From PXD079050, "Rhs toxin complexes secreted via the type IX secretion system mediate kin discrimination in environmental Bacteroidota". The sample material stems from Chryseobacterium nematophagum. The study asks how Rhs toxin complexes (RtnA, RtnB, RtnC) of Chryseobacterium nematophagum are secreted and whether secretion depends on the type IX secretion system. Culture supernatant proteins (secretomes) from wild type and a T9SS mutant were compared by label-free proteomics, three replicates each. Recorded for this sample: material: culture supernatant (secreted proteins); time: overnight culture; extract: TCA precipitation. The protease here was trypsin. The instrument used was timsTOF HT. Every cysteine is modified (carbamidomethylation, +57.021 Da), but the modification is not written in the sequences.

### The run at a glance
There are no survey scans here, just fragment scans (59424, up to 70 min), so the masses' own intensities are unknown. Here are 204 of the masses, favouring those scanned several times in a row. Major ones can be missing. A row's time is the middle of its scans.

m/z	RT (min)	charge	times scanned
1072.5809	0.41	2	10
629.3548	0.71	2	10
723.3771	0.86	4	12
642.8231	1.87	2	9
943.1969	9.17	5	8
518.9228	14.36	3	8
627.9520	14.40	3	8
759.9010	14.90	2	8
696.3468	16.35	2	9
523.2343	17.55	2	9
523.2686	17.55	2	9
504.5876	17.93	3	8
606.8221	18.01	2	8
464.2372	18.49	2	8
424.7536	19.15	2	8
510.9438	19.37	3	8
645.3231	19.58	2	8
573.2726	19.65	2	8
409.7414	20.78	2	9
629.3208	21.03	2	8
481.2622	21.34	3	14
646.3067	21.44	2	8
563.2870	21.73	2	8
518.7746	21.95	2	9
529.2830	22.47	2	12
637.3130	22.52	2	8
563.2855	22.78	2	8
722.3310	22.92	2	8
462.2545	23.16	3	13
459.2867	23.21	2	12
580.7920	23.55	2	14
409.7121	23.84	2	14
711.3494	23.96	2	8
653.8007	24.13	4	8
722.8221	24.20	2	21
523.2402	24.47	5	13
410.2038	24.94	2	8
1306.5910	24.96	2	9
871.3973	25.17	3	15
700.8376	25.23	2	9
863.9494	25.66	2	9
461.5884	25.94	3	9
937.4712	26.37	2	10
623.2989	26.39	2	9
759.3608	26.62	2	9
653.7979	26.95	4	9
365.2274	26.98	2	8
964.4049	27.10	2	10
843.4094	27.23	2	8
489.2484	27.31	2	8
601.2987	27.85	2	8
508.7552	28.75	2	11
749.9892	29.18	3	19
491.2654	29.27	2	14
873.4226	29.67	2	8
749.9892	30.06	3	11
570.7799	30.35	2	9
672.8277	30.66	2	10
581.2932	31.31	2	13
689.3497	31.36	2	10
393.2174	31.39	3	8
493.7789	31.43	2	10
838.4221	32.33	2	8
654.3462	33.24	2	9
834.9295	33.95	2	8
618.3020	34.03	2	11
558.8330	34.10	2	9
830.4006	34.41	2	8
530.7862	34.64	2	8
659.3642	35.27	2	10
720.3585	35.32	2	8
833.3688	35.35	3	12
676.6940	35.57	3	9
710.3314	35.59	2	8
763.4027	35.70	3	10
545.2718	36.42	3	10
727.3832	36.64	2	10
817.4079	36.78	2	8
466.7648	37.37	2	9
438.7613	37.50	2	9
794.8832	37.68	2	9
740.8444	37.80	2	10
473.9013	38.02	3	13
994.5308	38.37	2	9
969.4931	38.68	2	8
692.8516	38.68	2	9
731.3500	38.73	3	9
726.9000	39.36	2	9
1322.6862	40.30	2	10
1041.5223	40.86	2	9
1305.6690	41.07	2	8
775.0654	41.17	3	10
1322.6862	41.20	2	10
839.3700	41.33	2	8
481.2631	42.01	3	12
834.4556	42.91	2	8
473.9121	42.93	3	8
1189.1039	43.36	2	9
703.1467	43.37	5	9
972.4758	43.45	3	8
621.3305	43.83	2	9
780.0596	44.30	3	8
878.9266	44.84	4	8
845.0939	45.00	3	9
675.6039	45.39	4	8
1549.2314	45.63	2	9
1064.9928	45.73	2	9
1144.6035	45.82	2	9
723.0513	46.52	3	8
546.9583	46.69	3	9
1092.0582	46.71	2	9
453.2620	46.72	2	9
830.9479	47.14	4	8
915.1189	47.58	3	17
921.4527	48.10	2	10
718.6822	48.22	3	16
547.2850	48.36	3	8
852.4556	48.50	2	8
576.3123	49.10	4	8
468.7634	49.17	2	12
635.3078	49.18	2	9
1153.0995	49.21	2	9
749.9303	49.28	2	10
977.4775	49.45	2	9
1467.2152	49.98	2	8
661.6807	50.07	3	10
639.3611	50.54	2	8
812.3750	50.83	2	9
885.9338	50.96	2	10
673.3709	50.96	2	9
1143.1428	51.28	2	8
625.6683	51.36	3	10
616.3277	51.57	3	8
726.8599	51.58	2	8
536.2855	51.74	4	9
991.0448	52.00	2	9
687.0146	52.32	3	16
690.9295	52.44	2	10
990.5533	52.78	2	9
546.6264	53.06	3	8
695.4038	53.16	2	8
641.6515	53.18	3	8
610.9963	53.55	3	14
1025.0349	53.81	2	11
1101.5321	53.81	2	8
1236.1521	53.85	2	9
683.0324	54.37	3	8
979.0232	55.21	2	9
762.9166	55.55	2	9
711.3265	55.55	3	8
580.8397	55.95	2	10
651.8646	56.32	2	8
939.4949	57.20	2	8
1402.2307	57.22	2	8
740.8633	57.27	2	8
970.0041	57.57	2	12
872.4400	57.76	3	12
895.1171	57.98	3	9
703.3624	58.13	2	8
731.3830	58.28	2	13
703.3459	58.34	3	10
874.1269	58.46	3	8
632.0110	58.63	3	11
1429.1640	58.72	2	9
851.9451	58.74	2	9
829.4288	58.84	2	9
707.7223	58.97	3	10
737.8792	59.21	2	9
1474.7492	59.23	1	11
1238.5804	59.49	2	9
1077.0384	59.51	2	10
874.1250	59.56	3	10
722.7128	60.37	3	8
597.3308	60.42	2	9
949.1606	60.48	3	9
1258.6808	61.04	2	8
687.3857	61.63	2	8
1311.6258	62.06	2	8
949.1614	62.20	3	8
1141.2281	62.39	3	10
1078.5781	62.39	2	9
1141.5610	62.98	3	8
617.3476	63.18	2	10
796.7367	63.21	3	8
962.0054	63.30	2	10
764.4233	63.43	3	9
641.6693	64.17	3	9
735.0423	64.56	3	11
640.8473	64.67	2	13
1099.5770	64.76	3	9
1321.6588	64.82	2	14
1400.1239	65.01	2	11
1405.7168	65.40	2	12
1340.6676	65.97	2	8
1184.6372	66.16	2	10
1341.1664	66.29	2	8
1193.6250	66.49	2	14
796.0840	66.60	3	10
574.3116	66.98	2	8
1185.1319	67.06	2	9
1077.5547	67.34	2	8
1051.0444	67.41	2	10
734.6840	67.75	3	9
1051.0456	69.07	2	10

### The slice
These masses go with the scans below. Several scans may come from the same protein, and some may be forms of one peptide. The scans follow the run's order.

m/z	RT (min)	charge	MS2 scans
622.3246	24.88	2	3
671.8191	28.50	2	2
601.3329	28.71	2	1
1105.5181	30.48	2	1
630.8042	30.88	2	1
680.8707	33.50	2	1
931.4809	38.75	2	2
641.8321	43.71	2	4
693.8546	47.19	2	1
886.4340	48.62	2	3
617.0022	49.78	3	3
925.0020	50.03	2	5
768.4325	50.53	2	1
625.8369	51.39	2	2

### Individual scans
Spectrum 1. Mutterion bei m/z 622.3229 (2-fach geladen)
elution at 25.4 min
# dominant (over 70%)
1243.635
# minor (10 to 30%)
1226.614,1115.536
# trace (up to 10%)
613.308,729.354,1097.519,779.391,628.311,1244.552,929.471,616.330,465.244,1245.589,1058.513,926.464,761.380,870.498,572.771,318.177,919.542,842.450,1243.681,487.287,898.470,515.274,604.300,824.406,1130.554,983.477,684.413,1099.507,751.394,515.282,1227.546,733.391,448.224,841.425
Suggested sequence: KGESITYFGNK [secure, 99%]
Peak annotations: 318.177: y3, 448.224: y4-NH3, 465.244: y4, 487.287: a5, 515.282: b5, 613.308: prec-H2O(2+), 616.330: b6, 628.311: y5, 729.354: y6, 751.394: a7, 761.380: b7-H2O, 779.391: b7, 842.450: y7, 898.470: a8, 926.464: b8, 929.471: y8, 983.477: b9, 1058.513: y9, 1097.519: b10, 1115.536: y10, 1243.635: prec

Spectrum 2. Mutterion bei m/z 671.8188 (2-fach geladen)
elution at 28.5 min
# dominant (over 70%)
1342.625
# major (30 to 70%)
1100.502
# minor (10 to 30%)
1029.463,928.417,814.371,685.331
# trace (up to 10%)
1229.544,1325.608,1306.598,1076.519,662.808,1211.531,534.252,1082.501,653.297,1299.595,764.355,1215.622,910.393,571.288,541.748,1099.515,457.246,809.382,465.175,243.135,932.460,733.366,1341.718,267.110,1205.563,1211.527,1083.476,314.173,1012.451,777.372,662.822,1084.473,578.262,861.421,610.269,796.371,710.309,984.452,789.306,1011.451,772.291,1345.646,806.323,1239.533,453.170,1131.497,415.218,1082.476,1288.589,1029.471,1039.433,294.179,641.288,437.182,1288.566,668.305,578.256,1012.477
Suggested sequence: LEATNENNYFK [secure, 99%]
Peak annotations: 243.135: b2, 294.179: y2, 314.173: b3, 415.218: b4, 457.246: y3, 541.748: y9-H2O(2+), 571.288: y4, 662.808: prec-H2O(2+), 668.305: y5-NH3, 685.331: y5, 796.371: y6-H2O, 814.371: y6, 928.417: y7, 1011.451: y8-H2O, 1012.451: y8-H2O isotope, 1029.463: y8, 1082.501: y9-H2O, 1083.476: y9-NH3, 1084.473: y9-NH3 isotope, 1100.502: y9, 1211.531: y10-H2O, 1229.544: y10, 1342.625: prec

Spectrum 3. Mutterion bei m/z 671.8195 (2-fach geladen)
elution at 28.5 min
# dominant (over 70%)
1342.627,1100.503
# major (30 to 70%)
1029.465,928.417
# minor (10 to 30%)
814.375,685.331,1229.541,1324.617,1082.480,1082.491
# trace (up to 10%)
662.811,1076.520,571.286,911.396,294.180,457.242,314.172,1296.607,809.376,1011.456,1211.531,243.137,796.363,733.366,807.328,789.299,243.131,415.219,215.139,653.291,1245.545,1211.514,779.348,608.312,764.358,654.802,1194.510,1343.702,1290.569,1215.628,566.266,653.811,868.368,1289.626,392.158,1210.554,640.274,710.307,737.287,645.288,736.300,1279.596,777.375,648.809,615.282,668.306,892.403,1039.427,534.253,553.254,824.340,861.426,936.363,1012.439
The same precursor as scan 2 and at about the same time. The peaks in common include scan 2's y3, y4, y5, y6, y7, y8, y9 and y10.
Suggested sequence: LEATNENNYFK [secure, 99%]
Peak annotations: 215.139: a2, 243.131: b2, 294.180: y2, 314.172: b3, 392.158: internal NNY, 415.219: b4, 457.242: y3, 571.286: y4, 615.282: y10(2+), 662.811: prec-H2O(2+), 668.306: y5-NH3, 685.331: y5, 796.363: y6-H2O, 814.375: y6, 868.368: b8-H2O, 911.396: y7-NH3, 928.417: y7, 1011.456: y8-H2O, 1012.439: y8-NH3, 1029.465: y8, 1082.491: y9-H2O, 1100.503: y9, 1211.531: y10-H2O, 1229.541: y10, 1342.627: prec

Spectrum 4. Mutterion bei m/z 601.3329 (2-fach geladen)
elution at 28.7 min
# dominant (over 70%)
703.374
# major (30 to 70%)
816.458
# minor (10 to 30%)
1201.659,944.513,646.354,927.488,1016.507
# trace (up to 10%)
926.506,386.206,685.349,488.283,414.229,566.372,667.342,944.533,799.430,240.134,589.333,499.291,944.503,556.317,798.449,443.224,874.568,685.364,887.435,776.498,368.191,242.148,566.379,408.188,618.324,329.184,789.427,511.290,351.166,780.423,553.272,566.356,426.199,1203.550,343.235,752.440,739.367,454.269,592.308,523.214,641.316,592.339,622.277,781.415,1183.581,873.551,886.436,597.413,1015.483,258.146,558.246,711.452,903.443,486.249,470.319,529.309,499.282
Suggested sequence: GSLQIGGTNINK [secure, 99%]
Peak annotations: 240.134: b3-H2O, 258.146: b3, 329.184: internal SLQ, 368.191: b4-H2O, 386.206: b4, 443.224: internal TNIN, 488.283: y4, 499.291: b5, 529.309: y10(2+), 556.317: b6, 589.333: y5, 646.354: y6, 685.364: y7-H2O, 703.374: y7, 798.449: y8-H2O, 799.430: y8-NH3, 816.458: y8, 926.506: y9-H2O, 927.488: y9-NH3, 944.513: y9, 1201.659: prec

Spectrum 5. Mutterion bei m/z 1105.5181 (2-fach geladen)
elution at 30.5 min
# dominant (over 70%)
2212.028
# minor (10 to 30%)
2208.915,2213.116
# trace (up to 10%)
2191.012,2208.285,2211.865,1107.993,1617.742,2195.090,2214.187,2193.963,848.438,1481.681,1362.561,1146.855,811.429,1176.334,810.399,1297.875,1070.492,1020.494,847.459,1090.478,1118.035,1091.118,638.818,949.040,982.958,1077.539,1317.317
Suggested sequence: SYEVIHSDTNTDTGIVTSN[Deamidated]R [outside chance, 20%]; or SYEVIHSDTNTDTGIVTSNR via the M+1 peak [outside chance, 15%]; or anything else [favoured, 65%]
Peak annotations, assuming the first: 848.438: y8, 1362.561: b12, 1481.681: y14

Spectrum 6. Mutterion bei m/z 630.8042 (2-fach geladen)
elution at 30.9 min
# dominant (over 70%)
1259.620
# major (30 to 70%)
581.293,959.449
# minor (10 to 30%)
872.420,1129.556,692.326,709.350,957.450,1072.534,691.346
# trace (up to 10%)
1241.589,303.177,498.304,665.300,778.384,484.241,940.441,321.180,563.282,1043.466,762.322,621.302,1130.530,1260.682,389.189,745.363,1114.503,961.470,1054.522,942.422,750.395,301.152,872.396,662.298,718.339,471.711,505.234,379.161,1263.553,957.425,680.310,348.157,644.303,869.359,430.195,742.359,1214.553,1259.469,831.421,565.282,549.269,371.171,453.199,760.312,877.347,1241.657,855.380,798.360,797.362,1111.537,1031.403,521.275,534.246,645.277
Suggested sequence: MGLSYQPYSSK [secure, 99%]
Peak annotations: 321.180: y3, 348.157: internal PYS, 371.171: b4-H2O, 379.161: internal SYQ, 389.189: b4, 471.711: y8-NH3(2+), 484.241: y4, 534.246: b5-H2O, 563.282: y5-H2O, 565.282: y10(2+), 581.293: y5, 662.298: b6-H2O, 680.310: b6, 691.346: y6-H2O, 692.326: y6-NH3, 709.350: y6, 855.380: y7-NH3, 872.420: y7, 940.441: b8, 942.422: y8-NH3, 959.449: y8, 1054.522: y9-H2O, 1072.534: y9, 1111.537: y10-H2O, 1114.503: b10, 1129.556: y10

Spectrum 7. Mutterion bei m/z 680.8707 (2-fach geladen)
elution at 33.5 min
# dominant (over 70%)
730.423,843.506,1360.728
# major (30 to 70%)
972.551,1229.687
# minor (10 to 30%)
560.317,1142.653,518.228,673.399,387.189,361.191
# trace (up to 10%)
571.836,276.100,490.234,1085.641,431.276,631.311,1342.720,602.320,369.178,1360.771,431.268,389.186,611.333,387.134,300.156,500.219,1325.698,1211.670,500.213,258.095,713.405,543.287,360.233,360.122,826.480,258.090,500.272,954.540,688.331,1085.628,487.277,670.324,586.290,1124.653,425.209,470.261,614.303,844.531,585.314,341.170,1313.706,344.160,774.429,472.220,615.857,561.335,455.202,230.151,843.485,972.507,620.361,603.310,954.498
Suggested sequence: MSGLEIGIEAGKR [secure, 99%]
Peak annotations: 258.090: b3-H2O, 276.100: b3, 300.156: internal GLE, 360.233: y3, 361.191: a4, 387.189: internal SGLE, 389.186: b4, 431.276: y4, 490.234: a5, 500.219: b5-H2O, 518.228: b5, 543.287: y5-NH3, 560.317: y5, 571.836: y11(2+), 631.311: b6, 670.324: b7-H2O, 673.399: y6, 688.331: b7, 713.405: y7-NH3, 730.423: y7, 826.480: y8-NH3, 843.506: y8, 954.540: y9-H2O, 972.551: y9, 1085.628: y10, 1124.653: y11-H2O, 1142.653: y11, 1211.670: y12-H2O, 1229.687: y12, 1360.728: prec

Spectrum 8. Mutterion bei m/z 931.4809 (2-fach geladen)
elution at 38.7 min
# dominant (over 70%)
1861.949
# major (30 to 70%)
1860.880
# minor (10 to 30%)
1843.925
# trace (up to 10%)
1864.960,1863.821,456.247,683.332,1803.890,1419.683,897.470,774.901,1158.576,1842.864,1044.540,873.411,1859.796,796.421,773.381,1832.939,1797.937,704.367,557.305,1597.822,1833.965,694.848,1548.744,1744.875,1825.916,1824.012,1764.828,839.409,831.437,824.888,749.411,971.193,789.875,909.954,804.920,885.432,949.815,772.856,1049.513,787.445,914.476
Suggested sequence: NSIKNFNFTLGTSYQK [probable, 90%]
Peak annotations: 557.305: b5, 683.332: y6, 704.367: b6, 796.421: y7, 897.470: y8, 1044.540: y9, 1049.513: b9-NH3, 1158.576: y10, 1419.683: y12, 1861.949: prec

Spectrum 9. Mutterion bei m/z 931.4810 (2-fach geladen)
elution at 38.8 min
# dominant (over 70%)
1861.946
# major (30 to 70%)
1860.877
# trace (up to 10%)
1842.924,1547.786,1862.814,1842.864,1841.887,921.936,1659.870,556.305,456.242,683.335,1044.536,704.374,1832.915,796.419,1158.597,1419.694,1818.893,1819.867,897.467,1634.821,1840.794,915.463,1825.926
The same precursor as scan 8 and at about the same time. The peaks in common include scan 8's b6, y6, y7, y8, y9 and y12.
Suggested sequence: NSIKNFNFTLGTSYQK [probable, 90%]
Peak annotations: 683.335: y6, 704.374: b6, 796.419: y7, 897.467: y8, 1044.536: y9, 1419.694: y12, 1547.786: y13, 1861.946: prec

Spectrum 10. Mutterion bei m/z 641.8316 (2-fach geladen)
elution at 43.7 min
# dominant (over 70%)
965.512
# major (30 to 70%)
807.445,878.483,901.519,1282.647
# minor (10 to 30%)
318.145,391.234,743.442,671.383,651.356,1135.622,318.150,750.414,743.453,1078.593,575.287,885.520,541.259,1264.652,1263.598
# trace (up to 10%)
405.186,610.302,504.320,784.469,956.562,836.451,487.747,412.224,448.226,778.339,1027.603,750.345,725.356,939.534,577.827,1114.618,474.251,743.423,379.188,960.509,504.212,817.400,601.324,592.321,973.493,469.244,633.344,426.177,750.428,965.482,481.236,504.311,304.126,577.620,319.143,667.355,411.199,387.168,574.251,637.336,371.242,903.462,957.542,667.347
Suggested sequence: M[Oxidation]GISAGVM[Oxidation]LPFK [secure, 99%]
Peak annotations: 318.150: b3, 387.168: b4-H2O, 391.234: y3, 405.186: b4, 412.224: b5-CH4SO, 469.244: b6-CH4SO, 474.251: y9-H2O(2+), 504.320: y4, 651.356: y5, 743.442: y7-CH4SO, 750.428: y6, 807.445: y7, 878.483: y8, 901.519: y9-CH4SO, 965.512: y9, 1078.593: y10, 1135.622: y11

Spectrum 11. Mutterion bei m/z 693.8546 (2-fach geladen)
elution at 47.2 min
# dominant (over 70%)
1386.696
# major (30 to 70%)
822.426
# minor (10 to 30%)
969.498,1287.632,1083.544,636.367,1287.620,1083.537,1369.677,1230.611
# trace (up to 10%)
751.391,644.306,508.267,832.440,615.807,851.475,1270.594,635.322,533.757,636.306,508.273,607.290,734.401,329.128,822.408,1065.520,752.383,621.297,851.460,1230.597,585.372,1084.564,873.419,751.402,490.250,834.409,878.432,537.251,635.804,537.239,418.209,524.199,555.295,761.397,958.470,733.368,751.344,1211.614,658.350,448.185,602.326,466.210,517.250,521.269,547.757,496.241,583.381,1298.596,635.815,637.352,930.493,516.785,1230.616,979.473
Suggested sequence: VGFNFADKWFR [secure, 99%]
Peak annotations: 418.209: b4, 448.185: internal NFAD, 466.210: internal GFNF, 508.267: y3, 533.757: y8-NH3(2+), 607.290: y9-NH3(2+), 615.807: y9(2+), 635.322: y10-H2O(2+), 635.804: y10-NH3(2+), 636.306: b6, 636.367: y4, 751.344: b7, 751.391: y5, 822.426: y6, 969.498: y7, 1065.520: b9, 1083.537: y8, 1230.611: y9, 1270.594: y10-NH3, 1287.632: y10, 1386.696: prec

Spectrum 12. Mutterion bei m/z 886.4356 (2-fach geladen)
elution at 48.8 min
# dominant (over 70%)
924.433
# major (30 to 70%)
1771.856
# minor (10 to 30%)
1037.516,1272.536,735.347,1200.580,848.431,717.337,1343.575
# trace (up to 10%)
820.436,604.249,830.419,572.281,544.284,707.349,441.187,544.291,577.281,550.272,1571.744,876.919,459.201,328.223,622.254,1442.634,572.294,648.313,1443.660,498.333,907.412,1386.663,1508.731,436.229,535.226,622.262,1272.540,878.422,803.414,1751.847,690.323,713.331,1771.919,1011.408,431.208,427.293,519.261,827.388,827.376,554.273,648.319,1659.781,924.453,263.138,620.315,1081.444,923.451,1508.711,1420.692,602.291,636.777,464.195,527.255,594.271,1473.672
Suggested sequence: ISAGGWYLPNYNNFR [secure, 99%]
Peak annotations: 436.229: y3, 464.195: internal GGWY, 519.261: y8(2+), 544.284: a6, 550.272: y4, 554.273: b6-H2O, 572.281: b6, 707.349: a7, 713.331: y5, 717.337: b7-H2O, 735.347: b7, 820.436: a8, 827.376: y6, 830.419: b8-H2O, 848.431: b8, 907.412: y7-NH3, 924.433: y7, 1037.516: y8, 1200.580: y9, 1386.663: y10, 1443.660: y11, 1571.744: y13, 1771.856: prec

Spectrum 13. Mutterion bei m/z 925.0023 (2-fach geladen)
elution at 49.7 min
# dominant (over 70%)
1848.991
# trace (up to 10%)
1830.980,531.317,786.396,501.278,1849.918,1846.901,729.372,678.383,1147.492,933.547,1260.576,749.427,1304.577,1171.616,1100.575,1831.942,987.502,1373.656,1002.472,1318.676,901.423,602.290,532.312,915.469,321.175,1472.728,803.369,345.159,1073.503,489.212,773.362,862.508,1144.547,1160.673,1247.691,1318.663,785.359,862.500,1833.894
Suggested sequence: HSTYLSNIALAFPISSK [secure, 99%]
Peak annotations: 321.175: y3, 489.212: b4, 531.317: y5, 602.290: b5, 678.383: y6, 749.427: y7, 785.359: b7-H2O, 803.369: b7, 862.500: y8, 933.547: y9, 987.502: b9, 1100.575: b10, 1160.673: y11, 1171.616: b11, 1247.691: y12, 1318.676: b12, 1848.991: prec

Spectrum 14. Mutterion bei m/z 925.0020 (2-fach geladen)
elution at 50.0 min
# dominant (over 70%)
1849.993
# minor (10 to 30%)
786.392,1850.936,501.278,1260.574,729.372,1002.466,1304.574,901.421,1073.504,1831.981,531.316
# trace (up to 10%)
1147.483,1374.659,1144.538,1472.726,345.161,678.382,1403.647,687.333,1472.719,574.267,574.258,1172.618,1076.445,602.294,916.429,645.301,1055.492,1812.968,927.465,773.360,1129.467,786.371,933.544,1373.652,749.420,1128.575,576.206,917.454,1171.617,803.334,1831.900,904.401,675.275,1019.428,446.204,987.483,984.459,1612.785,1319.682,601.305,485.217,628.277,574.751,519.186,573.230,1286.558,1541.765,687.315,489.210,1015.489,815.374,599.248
The same precursor as scan 13 and at about the same time. Recurring here: that scan's b4, b5, b9, b11, y5, y6, y7 and y9.
Suggested sequence: HSTYLSNIALAFPISSK [probable, 90%]
Peak annotations: 489.210: b4, 531.316: y5, 602.294: b5, 678.382: y6, 749.420: y7, 933.544: y9, 987.483: b9, 1171.617: b11

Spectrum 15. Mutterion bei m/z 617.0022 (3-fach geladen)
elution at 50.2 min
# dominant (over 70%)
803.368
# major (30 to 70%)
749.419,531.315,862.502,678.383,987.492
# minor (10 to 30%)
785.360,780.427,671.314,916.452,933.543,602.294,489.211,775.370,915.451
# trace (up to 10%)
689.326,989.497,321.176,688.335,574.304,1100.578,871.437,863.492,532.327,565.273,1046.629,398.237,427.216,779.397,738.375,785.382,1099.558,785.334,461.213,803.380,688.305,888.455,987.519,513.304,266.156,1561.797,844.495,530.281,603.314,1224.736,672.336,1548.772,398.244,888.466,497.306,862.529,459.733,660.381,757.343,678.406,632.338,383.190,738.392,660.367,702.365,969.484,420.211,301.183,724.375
The same neutral mass as scan 14, at another charge and at about the same time. Recurring here: scan 14's b4, b5, b9, y5, y6, y7 and y9.
Suggested sequence: HSTYLSNIALAFPISSK [secure, 99%]
Peak annotations: 321.176: y3, 461.213: a4, 489.211: b4, 513.304: y5-H2O, 531.315: y5, 574.304: a5, 602.294: b5, 660.367: y6-H2O, 671.314: b6-H2O, 678.383: y6, 689.326: b6, 749.419: y7, 775.370: a7, 785.360: b7-H2O, 803.368: b7, 844.495: y8-H2O, 862.502: y8, 888.455: a8, 916.452: b8, 933.543: y9, 969.484: b9-H2O, 987.492: b9, 1046.629: y10, 1100.578: b10

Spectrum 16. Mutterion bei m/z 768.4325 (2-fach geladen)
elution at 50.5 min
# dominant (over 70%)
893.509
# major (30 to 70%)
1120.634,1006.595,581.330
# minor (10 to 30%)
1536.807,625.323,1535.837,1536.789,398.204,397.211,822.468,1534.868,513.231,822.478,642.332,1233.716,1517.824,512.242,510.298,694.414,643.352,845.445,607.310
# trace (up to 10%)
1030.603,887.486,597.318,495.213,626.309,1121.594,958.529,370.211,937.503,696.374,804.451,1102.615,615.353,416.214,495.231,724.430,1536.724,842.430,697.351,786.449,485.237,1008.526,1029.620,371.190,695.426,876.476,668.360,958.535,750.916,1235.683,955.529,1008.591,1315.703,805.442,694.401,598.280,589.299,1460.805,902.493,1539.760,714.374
Suggested sequence: GSGTLNIAQIALSYK [secure, 99%]
Peak annotations: 397.211: y3, 398.204: b5-H2O, 416.214: b5, 510.298: y4, 512.242: b6-H2O, 513.231: b6-NH3, 581.330: y5, 625.323: b7-H2O, 626.309: b7-NH3, 643.352: b7, 694.414: y6, 696.374: b8-H2O, 697.351: b8-NH3, 714.374: b8, 804.451: y7-H2O, 805.442: y7-NH3, 822.468: y7, 842.430: b9, 876.476: y8-NH3, 893.509: y8, 937.503: b10-H2O, 955.529: b10, 1006.595: y9, 1102.615: y10-H2O, 1120.634: y10, 1233.716: y11, 1460.805: y14-H2O, 1535.837: prec

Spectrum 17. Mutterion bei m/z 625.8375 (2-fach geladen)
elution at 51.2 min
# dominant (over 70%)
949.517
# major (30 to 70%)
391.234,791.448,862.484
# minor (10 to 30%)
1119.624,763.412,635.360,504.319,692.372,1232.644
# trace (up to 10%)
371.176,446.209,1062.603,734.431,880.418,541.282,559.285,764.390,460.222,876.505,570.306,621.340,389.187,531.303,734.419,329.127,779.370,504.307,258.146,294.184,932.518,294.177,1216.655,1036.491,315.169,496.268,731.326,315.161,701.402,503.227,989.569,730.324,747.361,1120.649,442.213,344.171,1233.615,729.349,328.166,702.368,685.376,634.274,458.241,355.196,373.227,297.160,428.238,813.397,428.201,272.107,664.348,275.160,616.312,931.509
Suggested sequence: MGISAGVMLPFK [secure, 99%]
Peak annotations: 258.146: internal GIS, 294.184: y2, 315.169: internal SAGV, 371.176: b4-H2O, 389.187: b4, 391.234: y3, 442.213: b5-H2O, 460.222: b5, 504.319: y4, 616.312: b7, 635.360: y5, 729.349: b8-H2O, 734.431: y6, 747.361: b8, 791.448: y7, 862.484: y8, 931.509: y9-H2O, 949.517: y9, 1062.603: y10, 1119.624: y11

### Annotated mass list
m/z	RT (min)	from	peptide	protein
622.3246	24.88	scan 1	KGESITYFGNK	Aromatic hydrocarbon degradation protein (A0A3M7LC37)
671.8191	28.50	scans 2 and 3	LEATNENNYFK	Aromatic hydrocarbon degradation protein (A0A3M7LC37)
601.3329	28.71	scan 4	GSLQIGGTNINK	Aromatic hydrocarbon degradation protein (A0A3M7LC37)
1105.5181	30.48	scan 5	SYEVIHSDTNTDTGIVTSN[Deamidated]R (only a guess)	Aromatic hydrocarbon degradation protein (A0A3M7LC37), if the peptide is right
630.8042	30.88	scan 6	MGLSYQPYSSK	Aromatic hydrocarbon degradation protein (A0A3M7LC37)
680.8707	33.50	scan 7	MSGLEIGIEAGKR	Aromatic hydrocarbon degradation protein (A0A3M7LC37)
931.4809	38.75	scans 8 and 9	NSIKNFNFTLGTSYQK	Aromatic hydrocarbon degradation protein (A0A3M7LC37)
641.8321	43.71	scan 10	M[Oxidation]GISAGVM[Oxidation]LPFK	Aromatic hydrocarbon degradation protein (A0A3M7LC37)
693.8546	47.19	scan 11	VGFNFADKWFR	Aromatic hydrocarbon degradation protein (A0A3M7LC37)
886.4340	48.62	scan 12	ISAGGWYLPNYNNFR	Aromatic hydrocarbon degradation protein (A0A3M7LC37)
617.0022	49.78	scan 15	HSTYLSNIALAFPISSK	Aromatic hydrocarbon degradation protein (A0A3M7LC37)
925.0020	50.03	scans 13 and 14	HSTYLSNIALAFPISSK	Aromatic hydrocarbon degradation protein (A0A3M7LC37)
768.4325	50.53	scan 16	GSGTLNIAQIALSYK	Aromatic hydrocarbon degradation protein (A0A3M7LC37)
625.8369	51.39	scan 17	MGISAGVMLPFK	Aromatic hydrocarbon degradation protein (A0A3M7LC37)

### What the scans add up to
- Scans 1, 2, 3, 4, 6, 7, 8, 9, 10, 11, 12, 13, 14, 15, 16 and 17: 11 peptides of Aromatic hydrocarbon degradation protein (D1632_07930, A0A3M7LC37). These scans cover residues 78-88, 99-115, 118-128, 151-165, 204-219, 304-314, 323-337, 354-377, 384-396 and 413-423 of its 428 residues. Scan 5 may belong here too.